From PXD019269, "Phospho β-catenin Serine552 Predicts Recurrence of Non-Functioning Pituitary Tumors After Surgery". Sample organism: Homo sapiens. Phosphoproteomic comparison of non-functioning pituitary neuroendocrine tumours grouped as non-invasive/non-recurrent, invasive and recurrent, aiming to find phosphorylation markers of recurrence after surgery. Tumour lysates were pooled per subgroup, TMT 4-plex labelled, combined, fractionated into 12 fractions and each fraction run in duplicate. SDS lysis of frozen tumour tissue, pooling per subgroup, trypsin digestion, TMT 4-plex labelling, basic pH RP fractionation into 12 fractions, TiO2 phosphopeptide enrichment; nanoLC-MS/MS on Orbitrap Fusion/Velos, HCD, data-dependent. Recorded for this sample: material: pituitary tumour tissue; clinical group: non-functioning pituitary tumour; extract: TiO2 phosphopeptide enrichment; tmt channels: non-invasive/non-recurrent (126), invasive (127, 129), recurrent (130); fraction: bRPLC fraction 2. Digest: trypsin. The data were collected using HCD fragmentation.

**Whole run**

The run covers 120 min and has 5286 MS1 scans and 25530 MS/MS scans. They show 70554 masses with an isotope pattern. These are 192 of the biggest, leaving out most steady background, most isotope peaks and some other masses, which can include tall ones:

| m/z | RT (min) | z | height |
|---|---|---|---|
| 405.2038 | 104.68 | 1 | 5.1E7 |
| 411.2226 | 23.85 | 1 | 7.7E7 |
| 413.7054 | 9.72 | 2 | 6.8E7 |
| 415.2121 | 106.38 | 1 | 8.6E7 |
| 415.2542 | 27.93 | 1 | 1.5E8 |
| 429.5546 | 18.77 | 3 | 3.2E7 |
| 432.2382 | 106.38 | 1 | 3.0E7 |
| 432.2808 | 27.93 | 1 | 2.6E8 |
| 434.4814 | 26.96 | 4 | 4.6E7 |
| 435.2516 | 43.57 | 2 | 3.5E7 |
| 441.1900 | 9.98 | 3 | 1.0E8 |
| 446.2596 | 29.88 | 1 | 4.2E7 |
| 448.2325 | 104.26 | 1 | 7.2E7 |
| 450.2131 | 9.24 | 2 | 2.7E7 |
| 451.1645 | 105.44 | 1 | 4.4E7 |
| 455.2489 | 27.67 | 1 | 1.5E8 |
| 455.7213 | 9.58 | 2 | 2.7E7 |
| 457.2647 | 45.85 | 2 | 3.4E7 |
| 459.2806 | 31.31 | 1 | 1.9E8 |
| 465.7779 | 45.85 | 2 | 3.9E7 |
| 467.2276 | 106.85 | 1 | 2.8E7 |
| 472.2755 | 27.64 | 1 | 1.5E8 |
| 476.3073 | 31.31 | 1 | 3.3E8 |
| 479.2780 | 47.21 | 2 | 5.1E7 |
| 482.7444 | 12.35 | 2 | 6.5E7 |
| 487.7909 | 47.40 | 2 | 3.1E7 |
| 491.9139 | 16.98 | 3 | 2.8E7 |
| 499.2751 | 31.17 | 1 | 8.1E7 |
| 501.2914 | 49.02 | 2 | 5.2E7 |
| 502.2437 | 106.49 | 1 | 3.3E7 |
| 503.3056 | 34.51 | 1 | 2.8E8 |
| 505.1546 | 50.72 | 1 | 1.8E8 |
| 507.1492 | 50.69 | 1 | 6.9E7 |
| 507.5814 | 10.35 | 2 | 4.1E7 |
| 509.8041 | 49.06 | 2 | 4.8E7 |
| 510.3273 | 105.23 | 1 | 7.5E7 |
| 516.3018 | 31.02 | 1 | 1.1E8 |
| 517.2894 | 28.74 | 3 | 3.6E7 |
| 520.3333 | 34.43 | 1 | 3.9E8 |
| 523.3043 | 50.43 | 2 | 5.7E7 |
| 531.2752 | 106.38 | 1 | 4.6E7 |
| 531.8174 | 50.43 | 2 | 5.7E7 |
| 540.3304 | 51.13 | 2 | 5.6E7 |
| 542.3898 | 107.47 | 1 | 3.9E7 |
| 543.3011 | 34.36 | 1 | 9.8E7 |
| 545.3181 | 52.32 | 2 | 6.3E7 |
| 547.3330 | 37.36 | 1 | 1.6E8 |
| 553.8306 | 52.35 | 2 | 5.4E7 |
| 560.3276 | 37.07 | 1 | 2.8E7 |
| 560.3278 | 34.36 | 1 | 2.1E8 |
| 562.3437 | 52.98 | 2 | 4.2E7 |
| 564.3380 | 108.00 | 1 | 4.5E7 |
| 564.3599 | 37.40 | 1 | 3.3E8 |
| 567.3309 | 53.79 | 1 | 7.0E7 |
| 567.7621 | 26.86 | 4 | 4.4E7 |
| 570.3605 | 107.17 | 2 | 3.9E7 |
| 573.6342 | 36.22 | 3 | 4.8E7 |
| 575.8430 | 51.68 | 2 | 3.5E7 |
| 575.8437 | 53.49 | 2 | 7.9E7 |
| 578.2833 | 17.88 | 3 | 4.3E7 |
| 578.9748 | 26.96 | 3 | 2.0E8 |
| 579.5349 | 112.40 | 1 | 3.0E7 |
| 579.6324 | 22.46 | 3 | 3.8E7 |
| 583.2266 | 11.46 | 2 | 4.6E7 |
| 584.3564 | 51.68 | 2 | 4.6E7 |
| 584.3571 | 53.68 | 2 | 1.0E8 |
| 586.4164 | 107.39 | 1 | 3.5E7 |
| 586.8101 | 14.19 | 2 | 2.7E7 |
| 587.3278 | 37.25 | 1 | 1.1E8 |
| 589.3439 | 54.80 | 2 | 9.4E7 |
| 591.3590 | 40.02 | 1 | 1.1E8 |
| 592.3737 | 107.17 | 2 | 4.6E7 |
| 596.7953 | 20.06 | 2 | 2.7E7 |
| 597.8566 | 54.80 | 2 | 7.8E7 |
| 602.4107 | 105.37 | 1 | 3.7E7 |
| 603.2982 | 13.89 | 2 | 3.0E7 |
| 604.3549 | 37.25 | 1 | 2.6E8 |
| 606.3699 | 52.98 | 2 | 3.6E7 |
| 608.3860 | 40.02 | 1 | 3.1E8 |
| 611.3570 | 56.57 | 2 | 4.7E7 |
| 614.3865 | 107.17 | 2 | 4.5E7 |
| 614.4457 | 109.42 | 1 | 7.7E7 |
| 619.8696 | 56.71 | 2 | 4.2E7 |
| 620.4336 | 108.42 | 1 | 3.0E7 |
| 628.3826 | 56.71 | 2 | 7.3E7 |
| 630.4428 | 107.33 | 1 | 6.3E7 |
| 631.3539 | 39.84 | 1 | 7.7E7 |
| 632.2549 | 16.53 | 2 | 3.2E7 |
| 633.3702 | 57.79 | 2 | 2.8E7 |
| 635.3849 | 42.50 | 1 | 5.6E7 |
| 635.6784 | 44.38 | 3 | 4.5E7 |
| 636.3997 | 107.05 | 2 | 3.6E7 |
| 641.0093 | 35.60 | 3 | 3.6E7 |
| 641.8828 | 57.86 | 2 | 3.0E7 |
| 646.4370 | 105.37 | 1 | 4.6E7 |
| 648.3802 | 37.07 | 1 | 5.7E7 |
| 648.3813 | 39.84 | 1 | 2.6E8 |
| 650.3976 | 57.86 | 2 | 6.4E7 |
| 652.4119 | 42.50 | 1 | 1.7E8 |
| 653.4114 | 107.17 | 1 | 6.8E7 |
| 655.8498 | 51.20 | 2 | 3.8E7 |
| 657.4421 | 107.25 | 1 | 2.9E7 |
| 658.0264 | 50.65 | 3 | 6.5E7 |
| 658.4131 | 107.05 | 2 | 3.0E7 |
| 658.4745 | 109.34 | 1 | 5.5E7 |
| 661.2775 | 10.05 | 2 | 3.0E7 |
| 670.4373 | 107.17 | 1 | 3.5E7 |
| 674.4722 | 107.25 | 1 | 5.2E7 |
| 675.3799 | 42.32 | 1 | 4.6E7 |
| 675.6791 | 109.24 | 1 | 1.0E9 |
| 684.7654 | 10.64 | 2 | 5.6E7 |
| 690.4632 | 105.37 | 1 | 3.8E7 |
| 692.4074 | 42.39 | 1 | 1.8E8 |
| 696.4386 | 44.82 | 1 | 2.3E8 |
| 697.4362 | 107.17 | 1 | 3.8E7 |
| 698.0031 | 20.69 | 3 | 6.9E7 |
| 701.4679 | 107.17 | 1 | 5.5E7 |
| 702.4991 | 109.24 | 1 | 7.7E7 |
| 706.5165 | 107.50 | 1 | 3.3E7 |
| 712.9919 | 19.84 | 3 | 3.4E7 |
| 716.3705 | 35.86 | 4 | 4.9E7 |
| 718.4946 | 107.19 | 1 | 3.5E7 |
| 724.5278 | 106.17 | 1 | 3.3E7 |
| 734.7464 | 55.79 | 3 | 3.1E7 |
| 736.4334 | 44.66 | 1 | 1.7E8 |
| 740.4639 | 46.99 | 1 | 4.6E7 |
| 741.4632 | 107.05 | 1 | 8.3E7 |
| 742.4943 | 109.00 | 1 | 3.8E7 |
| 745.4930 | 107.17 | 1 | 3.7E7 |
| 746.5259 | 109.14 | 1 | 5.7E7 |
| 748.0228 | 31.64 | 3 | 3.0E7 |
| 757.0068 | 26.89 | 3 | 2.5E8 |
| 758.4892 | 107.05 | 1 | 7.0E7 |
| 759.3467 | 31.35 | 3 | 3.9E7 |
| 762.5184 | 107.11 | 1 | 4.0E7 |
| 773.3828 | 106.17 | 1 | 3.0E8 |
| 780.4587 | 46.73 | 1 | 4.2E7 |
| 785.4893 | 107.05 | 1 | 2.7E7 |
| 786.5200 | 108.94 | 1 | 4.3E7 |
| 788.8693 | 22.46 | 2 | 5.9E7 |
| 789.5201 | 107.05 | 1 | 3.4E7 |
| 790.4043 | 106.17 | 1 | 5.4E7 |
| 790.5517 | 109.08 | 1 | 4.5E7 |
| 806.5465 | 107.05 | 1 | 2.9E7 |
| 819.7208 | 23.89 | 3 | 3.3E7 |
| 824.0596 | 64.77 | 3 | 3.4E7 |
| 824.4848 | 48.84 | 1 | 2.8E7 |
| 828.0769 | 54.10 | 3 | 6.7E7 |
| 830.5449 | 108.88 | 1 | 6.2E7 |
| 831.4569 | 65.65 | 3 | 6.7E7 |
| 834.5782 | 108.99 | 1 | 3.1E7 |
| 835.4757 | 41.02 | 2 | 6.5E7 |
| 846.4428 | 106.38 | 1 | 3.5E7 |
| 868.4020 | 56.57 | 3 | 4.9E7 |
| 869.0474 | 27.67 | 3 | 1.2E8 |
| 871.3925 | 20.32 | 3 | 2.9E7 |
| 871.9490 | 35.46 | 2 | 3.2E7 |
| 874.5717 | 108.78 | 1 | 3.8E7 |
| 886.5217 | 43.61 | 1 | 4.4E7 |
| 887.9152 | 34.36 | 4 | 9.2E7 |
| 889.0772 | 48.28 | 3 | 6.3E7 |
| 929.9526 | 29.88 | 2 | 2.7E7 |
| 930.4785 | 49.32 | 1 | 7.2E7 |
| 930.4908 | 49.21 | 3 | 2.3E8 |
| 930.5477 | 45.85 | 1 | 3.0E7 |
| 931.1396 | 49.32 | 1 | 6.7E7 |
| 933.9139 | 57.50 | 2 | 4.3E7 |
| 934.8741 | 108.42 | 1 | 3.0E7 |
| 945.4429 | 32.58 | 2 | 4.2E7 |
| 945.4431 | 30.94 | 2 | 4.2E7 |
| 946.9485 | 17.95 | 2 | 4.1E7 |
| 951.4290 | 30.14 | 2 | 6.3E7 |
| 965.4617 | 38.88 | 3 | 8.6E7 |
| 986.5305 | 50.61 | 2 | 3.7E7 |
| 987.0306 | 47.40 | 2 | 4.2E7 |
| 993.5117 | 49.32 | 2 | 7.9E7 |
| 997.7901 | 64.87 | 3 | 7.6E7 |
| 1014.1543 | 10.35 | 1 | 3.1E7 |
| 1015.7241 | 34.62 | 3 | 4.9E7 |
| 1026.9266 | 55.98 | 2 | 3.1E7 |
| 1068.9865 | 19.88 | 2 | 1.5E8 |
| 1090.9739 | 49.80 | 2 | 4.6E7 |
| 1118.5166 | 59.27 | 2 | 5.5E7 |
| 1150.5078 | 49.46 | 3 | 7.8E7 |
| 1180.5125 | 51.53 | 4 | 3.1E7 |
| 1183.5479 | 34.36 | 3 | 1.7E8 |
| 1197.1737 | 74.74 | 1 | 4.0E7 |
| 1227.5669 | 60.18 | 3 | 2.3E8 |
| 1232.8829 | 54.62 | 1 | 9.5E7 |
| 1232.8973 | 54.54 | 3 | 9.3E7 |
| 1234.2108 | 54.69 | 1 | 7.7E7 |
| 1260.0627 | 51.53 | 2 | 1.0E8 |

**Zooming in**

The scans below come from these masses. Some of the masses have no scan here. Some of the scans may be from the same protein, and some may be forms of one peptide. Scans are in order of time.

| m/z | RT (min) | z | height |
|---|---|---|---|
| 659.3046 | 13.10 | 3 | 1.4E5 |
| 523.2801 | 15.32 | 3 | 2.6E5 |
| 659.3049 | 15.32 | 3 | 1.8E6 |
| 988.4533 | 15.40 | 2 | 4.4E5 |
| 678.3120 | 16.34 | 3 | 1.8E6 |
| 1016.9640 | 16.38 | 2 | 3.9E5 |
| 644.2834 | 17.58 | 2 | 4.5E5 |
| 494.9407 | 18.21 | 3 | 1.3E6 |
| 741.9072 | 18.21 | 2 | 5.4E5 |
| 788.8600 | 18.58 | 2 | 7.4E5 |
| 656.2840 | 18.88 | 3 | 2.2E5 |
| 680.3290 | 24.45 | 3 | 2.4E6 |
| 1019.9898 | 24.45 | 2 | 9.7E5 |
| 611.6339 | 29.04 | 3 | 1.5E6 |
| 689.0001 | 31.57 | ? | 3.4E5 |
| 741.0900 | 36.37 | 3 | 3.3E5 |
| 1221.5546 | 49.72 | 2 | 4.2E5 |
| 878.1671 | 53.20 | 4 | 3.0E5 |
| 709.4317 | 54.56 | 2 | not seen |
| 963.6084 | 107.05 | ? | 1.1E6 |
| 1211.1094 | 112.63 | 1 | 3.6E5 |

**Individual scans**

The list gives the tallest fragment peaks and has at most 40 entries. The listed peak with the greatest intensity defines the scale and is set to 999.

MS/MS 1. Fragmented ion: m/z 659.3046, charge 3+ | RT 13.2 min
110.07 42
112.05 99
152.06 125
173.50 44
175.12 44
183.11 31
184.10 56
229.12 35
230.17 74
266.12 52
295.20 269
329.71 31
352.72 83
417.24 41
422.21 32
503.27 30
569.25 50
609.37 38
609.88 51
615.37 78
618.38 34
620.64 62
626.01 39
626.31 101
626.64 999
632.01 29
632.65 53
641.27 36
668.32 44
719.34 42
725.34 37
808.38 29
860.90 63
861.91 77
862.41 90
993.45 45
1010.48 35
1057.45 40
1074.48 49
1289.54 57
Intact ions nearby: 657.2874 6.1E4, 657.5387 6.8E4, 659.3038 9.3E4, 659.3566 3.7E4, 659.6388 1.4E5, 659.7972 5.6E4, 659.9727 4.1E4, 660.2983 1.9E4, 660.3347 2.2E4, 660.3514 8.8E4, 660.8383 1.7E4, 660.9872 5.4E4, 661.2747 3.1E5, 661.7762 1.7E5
Peptide call: [TMT6plex]-GSESEQS[Phospho]EEDGK[TMT6plex]R - strong
Marked peaks: 626.64: precursor-H3PO4³⁺; 295.20: y3²⁺; 352.72: y4²⁺; 230.17: tag ion; 1289.54: b10-H3PO4; 175.12: y1; 719.34: b5; 417.24: y5²⁺; 503.27: b3

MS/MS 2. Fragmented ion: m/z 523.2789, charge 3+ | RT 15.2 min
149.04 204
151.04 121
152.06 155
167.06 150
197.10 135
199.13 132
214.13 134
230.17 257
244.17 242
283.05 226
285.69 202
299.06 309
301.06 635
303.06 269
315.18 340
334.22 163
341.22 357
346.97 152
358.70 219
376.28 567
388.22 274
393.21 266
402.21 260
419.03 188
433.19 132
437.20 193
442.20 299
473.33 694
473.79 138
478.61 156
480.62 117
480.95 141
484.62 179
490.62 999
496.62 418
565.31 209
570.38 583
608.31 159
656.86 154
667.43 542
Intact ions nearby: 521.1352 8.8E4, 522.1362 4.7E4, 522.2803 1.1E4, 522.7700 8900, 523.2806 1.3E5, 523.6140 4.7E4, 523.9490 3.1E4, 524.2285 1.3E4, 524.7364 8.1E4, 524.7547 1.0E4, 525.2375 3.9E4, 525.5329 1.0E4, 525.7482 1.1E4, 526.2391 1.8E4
Peptide call: [TMT6plex]-SRSS[Phospho]SSPPPK[TMT6plex] - weak or [TMT6plex]-S[Phospho]RSSSSPPPK[TMT6plex] - very weak or [TMT6plex]-SRS[Phospho]SSSPPPK[TMT6plex] - very weak or [TMT6plex]-SRSSS[Phospho]SPPPK[TMT6plex] - very weak
These differ only in where the modification sits.
Marked peaks for the first candidate: 490.62: precursor-H3PO4³⁺; 473.33: y2; 570.38: y3; 376.28: y1; 667.43: y4; 315.18: b4-H3PO4²⁺; 442.20: b6-H2O²⁺; 402.21: b6-H3PO4²⁺; 230.17: tag ion; 358.70: b5-H3PO4²⁺; 285.69: y3²⁺; 334.22: y4²⁺

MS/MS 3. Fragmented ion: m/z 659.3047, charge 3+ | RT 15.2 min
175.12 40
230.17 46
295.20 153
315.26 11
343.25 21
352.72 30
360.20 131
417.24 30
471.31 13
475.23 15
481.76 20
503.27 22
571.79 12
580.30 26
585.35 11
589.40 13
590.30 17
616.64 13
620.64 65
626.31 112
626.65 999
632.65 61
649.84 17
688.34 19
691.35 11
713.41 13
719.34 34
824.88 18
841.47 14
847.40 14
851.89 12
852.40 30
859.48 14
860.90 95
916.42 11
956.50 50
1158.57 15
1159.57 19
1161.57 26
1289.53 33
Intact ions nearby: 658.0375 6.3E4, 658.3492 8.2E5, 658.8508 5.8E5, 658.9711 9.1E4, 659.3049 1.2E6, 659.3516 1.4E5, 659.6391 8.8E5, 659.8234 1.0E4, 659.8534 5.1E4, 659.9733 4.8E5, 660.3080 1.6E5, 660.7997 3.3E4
Same precursor as scan 1, but 2 min later. Recurring here: scan 1's b3, b5, y1, y3²⁺, y4²⁺ and y5²⁺.
Peptide call: [TMT6plex]-GSESEQS[Phospho]EEDGK[TMT6plex]R - very strong
Marked peaks: 626.65: precursor-H3PO4³⁺; 295.20: y3²⁺; 230.17: tag ion; 175.12: y1; 719.34: b5; 1289.53: b10-H3PO4; 352.72: y4²⁺; 417.24: y5²⁺; 580.30: y8-H3PO4²⁺; 503.27: b3; 481.76: y6²⁺; 688.34: y10-H3PO4²⁺; 590.30: b4; 847.40: b6; 589.40: y3; 691.35: a5; 916.42: b7-H3PO4

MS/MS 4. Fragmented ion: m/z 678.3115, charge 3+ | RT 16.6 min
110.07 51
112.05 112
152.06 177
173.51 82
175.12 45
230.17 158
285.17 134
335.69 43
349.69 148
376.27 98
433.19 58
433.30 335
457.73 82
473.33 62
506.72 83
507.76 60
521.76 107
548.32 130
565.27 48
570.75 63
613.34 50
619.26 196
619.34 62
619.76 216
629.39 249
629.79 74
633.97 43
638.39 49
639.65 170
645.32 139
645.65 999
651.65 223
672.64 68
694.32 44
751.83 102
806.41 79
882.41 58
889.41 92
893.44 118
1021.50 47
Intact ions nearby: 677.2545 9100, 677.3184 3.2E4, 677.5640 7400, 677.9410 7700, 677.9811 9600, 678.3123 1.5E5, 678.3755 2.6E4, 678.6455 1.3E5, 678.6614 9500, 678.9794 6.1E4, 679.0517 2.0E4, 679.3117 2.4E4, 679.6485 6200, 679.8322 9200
Peptide call: [TMT6plex]-GRGS[Phospho]ESEQSEEDGK[TMT6plex] - very strong
Marked peaks: 645.65: precursor-H3PO4³⁺; 433.30: y2; 230.17: tag ion; 349.69: b5-H3PO4²⁺; 285.17: b4-H3PO4²⁺; 548.32: y3; 893.44: y6; 521.76: b8-H3PO4²⁺; 751.83: b12-H3PO4²⁺; 376.27: y1; 506.72: b7²⁺; 457.73: b7-H3PO4²⁺; 806.41: y5; 629.79: b10-H3PO4²⁺; 672.64: precursor-NH3³⁺; 570.75: b8²⁺; 433.19: b6-H2O²⁺; 565.27: b9-H3PO4²⁺; 1021.50: y7; 694.32: b11-H3PO4²⁺

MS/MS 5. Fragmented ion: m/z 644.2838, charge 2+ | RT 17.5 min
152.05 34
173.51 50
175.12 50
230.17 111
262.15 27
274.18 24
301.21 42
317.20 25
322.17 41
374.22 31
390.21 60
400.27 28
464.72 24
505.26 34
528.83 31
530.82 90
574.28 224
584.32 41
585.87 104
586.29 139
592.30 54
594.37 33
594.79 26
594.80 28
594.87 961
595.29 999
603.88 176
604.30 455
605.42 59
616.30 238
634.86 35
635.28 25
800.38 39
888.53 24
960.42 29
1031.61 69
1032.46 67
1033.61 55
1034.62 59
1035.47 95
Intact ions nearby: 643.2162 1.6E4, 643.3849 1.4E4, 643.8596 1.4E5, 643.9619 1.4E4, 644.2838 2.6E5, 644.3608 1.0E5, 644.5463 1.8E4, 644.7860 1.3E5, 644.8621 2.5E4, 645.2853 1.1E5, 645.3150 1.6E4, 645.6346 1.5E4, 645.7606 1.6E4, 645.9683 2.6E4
Peptide call: [TMT6plex]-SGMS[Phospho]PEQSR - very strong
Marked peaks: 595.29: precursor-H3PO4²⁺; 616.30: y5; 574.28: b4-H3PO4; 390.21: y3; 175.12: y1; 800.38: b6-H3PO4; 505.26: b3; 374.22: b2; 262.15: y2; 317.20: b1; 635.28: precursor-H2O²⁺

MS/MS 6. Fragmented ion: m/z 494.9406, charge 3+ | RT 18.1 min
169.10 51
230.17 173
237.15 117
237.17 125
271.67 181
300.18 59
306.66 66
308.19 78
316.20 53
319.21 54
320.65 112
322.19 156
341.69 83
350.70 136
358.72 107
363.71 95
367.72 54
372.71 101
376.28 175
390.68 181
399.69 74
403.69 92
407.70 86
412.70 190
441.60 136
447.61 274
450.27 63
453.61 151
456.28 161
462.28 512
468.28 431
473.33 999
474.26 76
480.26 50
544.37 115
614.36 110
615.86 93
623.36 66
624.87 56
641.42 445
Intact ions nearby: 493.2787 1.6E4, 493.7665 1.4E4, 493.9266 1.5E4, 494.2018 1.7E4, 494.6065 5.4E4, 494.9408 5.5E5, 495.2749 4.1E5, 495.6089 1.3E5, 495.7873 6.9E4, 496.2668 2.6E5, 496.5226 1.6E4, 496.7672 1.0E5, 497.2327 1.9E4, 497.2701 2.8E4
Peptide call: [TMT6plex]-SRS[Phospho]TTPAPK[TMT6plex] - strong
Marked peaks: 473.33: y2; 462.28: precursor-H3PO4³⁺; 641.42: y4; 412.70: b5-H2O²⁺; 271.67: b3-H3PO4²⁺; 376.28: y1; 230.17: tag ion; 456.28: b2-NH3; 322.19: b4-H3PO4²⁺; 237.17: y2²⁺; 237.15: b2²⁺; 544.37: y3; 320.65: b3²⁺; 372.71: b5-H3PO4²⁺; 169.10: int. PA

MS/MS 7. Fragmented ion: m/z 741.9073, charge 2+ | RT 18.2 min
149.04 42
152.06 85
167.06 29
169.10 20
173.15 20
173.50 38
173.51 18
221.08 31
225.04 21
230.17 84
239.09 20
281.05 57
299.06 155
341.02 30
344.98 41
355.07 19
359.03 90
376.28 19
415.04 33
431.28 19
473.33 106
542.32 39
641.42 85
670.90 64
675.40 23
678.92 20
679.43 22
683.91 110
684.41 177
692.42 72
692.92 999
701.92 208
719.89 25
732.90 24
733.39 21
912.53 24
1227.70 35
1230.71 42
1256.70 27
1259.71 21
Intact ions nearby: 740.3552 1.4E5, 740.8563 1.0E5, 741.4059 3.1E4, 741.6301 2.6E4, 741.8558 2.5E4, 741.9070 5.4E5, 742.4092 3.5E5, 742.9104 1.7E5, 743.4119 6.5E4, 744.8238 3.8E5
Peptide call: [TMT6plex]-SRSTT[Phospho]PAPK[TMT6plex] - very weak or [TMT6plex]-SRS[Phospho]TTPAPK[TMT6plex] - very weak or [TMT6plex]-S[Phospho]RSTTPAPK[TMT6plex] - very weak or [TMT6plex]-SRST[Phospho]TPAPK[TMT6plex] - very weak
These differ only in where the modification sits.
Marked peaks for the first candidate: 692.92: precursor-H3PO4²⁺; 473.33: y2; 641.42: y4; 230.17: tag ion; 542.32: b3-H2O; 912.53: b7-H3PO4; 732.90: precursor-H2O²⁺; 733.39: precursor-NH3²⁺; 169.10: int. PA; 376.28: y1

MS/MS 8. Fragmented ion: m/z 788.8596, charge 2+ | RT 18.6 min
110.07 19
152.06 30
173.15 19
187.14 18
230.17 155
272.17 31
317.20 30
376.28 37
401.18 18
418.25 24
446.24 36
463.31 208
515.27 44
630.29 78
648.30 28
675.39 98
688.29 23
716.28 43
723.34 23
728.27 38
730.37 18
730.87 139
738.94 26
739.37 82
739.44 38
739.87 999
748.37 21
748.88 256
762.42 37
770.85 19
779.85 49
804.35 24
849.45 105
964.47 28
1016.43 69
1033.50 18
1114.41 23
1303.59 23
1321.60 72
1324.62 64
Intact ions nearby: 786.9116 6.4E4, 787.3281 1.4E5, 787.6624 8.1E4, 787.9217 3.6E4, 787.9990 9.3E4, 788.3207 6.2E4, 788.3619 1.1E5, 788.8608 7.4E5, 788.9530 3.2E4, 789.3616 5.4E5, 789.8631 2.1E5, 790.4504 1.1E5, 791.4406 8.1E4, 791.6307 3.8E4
Peptide call: [TMT6plex]-SES[Phospho]DSSPDSK[TMT6plex] - very strong
Marked peaks: 739.87: precursor-H3PO4²⁺; 463.31: y2; 230.17: tag ion; 849.45: y6; 675.39: y4; 630.29: b4-H3PO4; 1016.43: b8-H3PO4; 779.85: precursor-H2O²⁺; 515.27: b3-H3PO4; 728.27: b4; 376.28: y1; 762.42: y5; 446.24: b2; 317.20: b1; 964.47: y7; 418.25: a2; 804.35: b6-H3PO4; 1114.41: b8; 1033.50: y8-H3PO4

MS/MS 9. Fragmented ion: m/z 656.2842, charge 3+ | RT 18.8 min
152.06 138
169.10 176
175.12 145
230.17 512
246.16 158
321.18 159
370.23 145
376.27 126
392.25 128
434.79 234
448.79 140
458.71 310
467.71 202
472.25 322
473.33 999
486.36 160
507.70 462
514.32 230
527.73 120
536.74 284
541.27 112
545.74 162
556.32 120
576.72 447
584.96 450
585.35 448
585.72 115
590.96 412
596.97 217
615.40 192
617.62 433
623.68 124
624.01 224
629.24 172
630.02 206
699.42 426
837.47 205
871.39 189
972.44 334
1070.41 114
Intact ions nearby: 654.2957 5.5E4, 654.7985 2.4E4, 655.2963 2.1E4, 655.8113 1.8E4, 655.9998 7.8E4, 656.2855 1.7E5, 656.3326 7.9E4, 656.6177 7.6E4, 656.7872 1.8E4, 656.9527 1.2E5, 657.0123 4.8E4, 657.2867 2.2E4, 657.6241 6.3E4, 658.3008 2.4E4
Peptide call: [TMT6plex]-GRS[Phospho]EC[Carbamidomethyl]DSS[Phospho]PEPK[TMT6plex] - moderate or [TMT6plex]-GRS[Phospho]EC[Carbamidomethyl]DS[Phospho]SPEPK[TMT6plex] - very weak
These differ only in where the modification sits.
Marked peaks for the first candidate: 473.33: y2; 230.17: tag ion; 507.70: b6²⁺; 585.35: y3-NH3; 699.42: y4; 458.71: b6-H3PO4²⁺; 321.18: b4-H3PO4²⁺; 376.27: y1; 585.72: b8-H3PO4²⁺

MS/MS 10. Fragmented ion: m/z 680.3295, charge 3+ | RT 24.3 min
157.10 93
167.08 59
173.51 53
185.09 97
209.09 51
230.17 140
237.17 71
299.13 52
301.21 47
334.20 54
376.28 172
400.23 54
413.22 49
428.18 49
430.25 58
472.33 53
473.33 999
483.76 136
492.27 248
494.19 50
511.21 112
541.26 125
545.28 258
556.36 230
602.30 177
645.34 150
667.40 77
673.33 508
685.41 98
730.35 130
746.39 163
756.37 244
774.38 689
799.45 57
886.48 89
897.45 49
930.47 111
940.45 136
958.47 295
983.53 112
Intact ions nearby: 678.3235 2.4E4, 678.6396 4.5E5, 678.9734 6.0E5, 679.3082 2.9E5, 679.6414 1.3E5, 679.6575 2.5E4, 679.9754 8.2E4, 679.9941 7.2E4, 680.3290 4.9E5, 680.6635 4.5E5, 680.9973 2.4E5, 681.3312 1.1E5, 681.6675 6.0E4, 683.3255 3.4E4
Peptide call: [TMT6plex]-AEDGATPSPSNET[Phospho]PK[TMT6plex] - very strong
Marked peaks: 473.33: y2; 774.38: b6; 673.33: b5; 958.47: b8; 545.28: b3; 492.27: y7-H3PO4²⁺; 756.37: b6-H2O; 556.36: y3-H3PO4; 602.30: b4; 376.28: y1; 746.39: a6; 645.34: a5; 230.17: tag ion; 940.45: b8-H2O; 541.26: y7²⁺; 983.53: y7-H3PO4; 930.47: a8; 685.41: y4-H3PO4; 185.09: int. PS; 157.10: int. PS-CO; 886.48: y6-H3PO4; 237.17: y2²⁺; 167.08: int. PS-H2O; 430.25: b2; 799.45: y5-H3PO4; 400.23: y5-H3PO4²⁺; 299.13: int. PSN; 428.18: int. PSNE; 301.21: b1

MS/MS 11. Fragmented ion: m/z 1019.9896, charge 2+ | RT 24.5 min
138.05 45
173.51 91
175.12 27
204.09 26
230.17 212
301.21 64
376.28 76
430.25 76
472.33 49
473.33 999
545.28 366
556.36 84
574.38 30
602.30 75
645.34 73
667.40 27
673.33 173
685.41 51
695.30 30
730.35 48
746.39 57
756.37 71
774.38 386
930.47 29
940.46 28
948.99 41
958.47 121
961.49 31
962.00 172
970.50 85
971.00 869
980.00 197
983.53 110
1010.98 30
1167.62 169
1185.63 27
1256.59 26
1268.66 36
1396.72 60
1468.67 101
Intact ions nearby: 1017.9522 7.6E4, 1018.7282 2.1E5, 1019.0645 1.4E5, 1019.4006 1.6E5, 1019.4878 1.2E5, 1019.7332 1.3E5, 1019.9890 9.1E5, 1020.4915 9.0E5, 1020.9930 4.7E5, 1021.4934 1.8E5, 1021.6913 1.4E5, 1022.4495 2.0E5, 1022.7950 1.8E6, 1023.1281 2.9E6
The same neutral mass as scan 10, at another charge and at about the same time. Recurring here: that scan's b2, b3, b4, b5, b6, b8, y1 and y2.
Peptide call: [TMT6plex]-AEDGATPSPSNET[Phospho]PK[TMT6plex] - strong or [TMT6plex]-AEDGATPSPS[Phospho]NETPK[TMT6plex] - very weak
These differ only in where the modification sits.
Marked peaks for the first candidate: 473.33: y2; 971.00: precursor-H3PO4²⁺; 774.38: b6; 545.28: b3; 230.17: tag ion; 673.33: b5; 1167.62: y9-H3PO4; 958.47: b8; 983.53: y7-H3PO4; 1468.67: b13-H3PO4; 556.36: y3-H3PO4; 430.25: b2; 376.28: y1; 602.30: b4; 645.34: a5; 756.37: b6-H2O; 301.21: b1; 1396.72: y12-H3PO4; 746.39: a6; 685.41: y4-H3PO4; 1268.66: y10-H3PO4; 1010.98: precursor-H2O²⁺; 930.47: a8; 940.46: b8-H2O; 1256.59: b11

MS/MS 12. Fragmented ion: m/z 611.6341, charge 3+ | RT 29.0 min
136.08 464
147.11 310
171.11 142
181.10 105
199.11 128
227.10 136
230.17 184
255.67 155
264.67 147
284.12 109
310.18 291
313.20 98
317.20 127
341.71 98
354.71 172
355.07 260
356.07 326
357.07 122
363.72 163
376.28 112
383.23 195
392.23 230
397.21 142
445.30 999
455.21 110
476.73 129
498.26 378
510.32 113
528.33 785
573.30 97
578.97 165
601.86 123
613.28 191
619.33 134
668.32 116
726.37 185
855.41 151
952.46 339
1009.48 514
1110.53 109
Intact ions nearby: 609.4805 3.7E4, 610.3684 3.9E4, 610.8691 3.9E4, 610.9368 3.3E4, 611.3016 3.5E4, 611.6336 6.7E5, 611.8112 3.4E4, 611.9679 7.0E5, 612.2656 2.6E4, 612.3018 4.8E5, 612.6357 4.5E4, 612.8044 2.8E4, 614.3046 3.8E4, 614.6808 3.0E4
Peptide call: [TMT6plex]-STSADSASSSDTSRSR picked at isotope +2 - very weak
Marked peaks: 230.17: tag ion; 317.20: b1; 1110.53: b10

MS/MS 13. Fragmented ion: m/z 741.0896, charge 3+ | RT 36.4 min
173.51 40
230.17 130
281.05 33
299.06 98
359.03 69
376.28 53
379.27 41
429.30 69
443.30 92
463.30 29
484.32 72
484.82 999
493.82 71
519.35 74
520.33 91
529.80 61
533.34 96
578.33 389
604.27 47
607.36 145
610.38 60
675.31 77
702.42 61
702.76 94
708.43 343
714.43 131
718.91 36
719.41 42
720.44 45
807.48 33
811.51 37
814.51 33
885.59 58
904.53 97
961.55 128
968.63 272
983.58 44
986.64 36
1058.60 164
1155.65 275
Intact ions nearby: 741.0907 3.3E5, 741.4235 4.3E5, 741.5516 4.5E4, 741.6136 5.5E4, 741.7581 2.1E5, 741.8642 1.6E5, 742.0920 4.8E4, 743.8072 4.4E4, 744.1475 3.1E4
Peptide call: [TMT6plex]-VK[TMT6plex]AQT[Phospho]PPGPSLSGSK[TMT6plex] - very strong
Marked peaks: 484.82: b5-H3PO4²⁺; 578.33: y10²⁺; 708.43: precursor-H3PO4³⁺; 1155.65: y10; 968.63: b5-H3PO4; 1058.60: y9; 607.36: y4; 230.17: tag ion; 961.55: y8; 904.53: y7; 533.34: b6-H3PO4²⁺; 443.30: b4²⁺; 520.33: y3; 429.30: int. K[TMT6plex]A; 529.80: y9²⁺; 610.38: b8-H3PO4²⁺; 885.59: b4; 376.28: y1; 720.44: y5; 379.27: b3²⁺; 807.48: y6; 463.30: y2

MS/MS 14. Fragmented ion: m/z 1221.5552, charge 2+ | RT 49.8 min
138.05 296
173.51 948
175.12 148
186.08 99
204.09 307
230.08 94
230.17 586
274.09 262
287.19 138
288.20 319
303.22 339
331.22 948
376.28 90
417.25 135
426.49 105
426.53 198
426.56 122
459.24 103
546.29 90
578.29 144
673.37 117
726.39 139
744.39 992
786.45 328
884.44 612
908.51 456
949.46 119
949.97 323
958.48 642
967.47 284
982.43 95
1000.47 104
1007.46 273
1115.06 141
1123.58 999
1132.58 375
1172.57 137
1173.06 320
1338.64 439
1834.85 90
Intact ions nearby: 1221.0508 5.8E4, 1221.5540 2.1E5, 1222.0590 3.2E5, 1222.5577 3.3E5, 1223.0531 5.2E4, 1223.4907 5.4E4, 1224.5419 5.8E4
Peptide call: [TMT6plex]-TPPSNLS[Phospho]PIEDAS[Phospho]PTEELR - very strong
Marked peaks: 744.39: y6; 331.22: b1; 884.44: y8-H3PO4; 230.17: tag ion; 908.51: b7-H3PO4; 1338.64: y12-H3PO4; 303.22: a1; 1173.06: precursor-H3PO4²⁺ iso1; 288.20: y2; 1007.46: y18-H3PO4²⁺; 175.12: y1; 726.39: b5; 1172.57: precursor-H3PO4²⁺; 417.25: y3; 982.43: y8; 546.29: y4

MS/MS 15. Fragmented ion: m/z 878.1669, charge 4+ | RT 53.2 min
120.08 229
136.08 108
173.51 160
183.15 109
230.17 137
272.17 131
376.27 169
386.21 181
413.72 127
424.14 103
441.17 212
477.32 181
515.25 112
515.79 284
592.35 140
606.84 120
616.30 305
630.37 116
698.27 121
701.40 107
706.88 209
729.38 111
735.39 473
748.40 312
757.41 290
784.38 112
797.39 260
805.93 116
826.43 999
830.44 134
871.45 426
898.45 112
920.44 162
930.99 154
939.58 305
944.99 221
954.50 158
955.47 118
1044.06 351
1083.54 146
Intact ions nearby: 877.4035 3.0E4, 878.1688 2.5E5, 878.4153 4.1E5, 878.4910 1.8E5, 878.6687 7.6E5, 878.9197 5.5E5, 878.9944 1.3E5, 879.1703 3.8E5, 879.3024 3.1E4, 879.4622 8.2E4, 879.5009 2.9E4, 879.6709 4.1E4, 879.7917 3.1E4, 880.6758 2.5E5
Peptide call: [TMT6plex]-AC[Carbamidomethyl]K[TMT6plex]PDLS[Phospho]AETPMFPGNGDEQPLTENPR - strong
Marked peaks: 826.43: y7; 871.45: b12-H3PO4²⁺; 616.30: y5; 757.41: b10-H3PO4²⁺; 515.79: b5²⁺; 797.39: b10-H2O²⁺; 120.08: immonium F; 944.99: b13-H3PO4²⁺; 441.17: int. PGNGD; 706.88: b9-H3PO4²⁺; 386.21: y3; 920.44: b12²⁺; 954.50: y8; 1083.54: y9; 230.17: tag ion; 272.17: y2; 413.72: y7²⁺; 606.84: b7-H3PO4²⁺; 805.93: b11-H3PO4²⁺; 515.25: y4; 729.38: y6

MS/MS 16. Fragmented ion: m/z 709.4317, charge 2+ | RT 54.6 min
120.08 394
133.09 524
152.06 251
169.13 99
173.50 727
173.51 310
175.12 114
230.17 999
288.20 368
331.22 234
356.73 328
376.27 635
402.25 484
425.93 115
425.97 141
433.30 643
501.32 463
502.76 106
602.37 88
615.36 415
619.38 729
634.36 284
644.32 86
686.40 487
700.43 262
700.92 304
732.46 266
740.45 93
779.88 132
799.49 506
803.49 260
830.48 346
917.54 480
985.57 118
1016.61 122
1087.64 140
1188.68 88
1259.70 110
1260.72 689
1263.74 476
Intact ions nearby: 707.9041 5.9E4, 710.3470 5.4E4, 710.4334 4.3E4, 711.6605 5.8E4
Peptide call: [TMT6plex]-TAVNALWGK[TMT6plex] - very strong
Marked peaks: 230.17: tag ion; 619.38: y3; 433.30: y2; 376.27: y1; 799.49: b6; 686.40: b5; 402.25: b2; 917.54: y6; 501.32: b3; 615.36: b4; 700.92: precursor-NH3²⁺; 732.46: y4; 700.43: precursor-H2O²⁺; 803.49: y5; 331.22: b1; 1087.64: y8; 1016.61: y7; 985.57: b7

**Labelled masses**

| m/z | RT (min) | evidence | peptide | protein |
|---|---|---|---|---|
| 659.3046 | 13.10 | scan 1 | [TMT6plex]-GSESEQS[Phospho]EEDGK[TMT6plex]R | AP3B2 |
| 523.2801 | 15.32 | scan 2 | [TMT6plex]-SRSS[Phospho]SSPPPK[TMT6plex] (site uncertain) | SRRM2 |
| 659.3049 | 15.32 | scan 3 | [TMT6plex]-GSESEQS[Phospho]EEDGK[TMT6plex]R | AP3B2 |
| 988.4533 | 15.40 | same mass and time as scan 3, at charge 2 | [TMT6plex]-GSESEQS[Phospho]EEDGK[TMT6plex]R | AP3B2 |
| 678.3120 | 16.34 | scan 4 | [TMT6plex]-GRGS[Phospho]ESEQSEEDGK[TMT6plex] | AP3B2 |
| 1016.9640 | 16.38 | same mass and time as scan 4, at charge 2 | [TMT6plex]-GRGS[Phospho]ESEQSEEDGK[TMT6plex] | AP3B2 |
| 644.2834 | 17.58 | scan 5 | [TMT6plex]-SGMS[Phospho]PEQSR | SRRM2 |
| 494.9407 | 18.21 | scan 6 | [TMT6plex]-SRS[Phospho]TTPAPK[TMT6plex] | SRRM2 |
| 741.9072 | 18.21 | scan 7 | [TMT6plex]-SRSTT[Phospho]PAPK[TMT6plex] (site uncertain) | SRRM2 |
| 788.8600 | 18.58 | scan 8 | [TMT6plex]-SES[Phospho]DSSPDSK[TMT6plex] | SRRM2 |
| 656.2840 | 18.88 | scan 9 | [TMT6plex]-GRS[Phospho]EC[Carbamidomethyl]DSS[Phospho]PEPK[TMT6plex] (site uncertain) | SRRM2 |
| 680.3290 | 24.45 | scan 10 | [TMT6plex]-AEDGATPSPSNET[Phospho]PK[TMT6plex] | MARCKS |
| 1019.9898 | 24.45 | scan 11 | [TMT6plex]-AEDGATPSPSNET[Phospho]PK[TMT6plex] (site uncertain) | MARCKS |
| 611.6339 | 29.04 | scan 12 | [TMT6plex]-STSADSASSSDTSRSR picked at isotope +2 (only a guess) | SRRM2, if the peptide is right |
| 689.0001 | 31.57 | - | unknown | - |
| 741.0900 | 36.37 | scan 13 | [TMT6plex]-VK[TMT6plex]AQT[Phospho]PPGPSLSGSK[TMT6plex] | SRRM2 |
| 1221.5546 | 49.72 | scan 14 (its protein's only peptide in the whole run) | [TMT6plex]-TPPSNLS[Phospho]PIEDAS[Phospho]PTEELR | BSN (or a close relative) (rests on one peptide) |
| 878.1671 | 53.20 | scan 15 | [TMT6plex]-AC[Carbamidomethyl]K[TMT6plex]PDLS[Phospho]AETPMFPGNGDEQPLTENPR | POMC |
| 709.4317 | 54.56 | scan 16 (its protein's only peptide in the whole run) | [TMT6plex]-TAVNALWGK[TMT6plex] | HBD (or a close relative) (rests on one peptide) |
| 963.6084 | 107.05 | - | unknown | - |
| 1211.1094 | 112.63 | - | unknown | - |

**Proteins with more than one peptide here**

- Scans 1, 3 and 4: 2 peptides of AP-3 complex subunit beta-2 (AP3B2, Q13367). These scans cover residues 730-744 of its 1082 residues.
- Scans 2, 5, 6, 7, 8, 9 and 13: 6 peptides of Serine/arginine repetitive matrix protein 2 (SRRM2, Q9UQ35). These scans cover residues 248-256, 815-824, 999-1013, 1129-1137, 1476-1487 and 1557-1566 of its 2752 residues. Scan 12 may belong here too.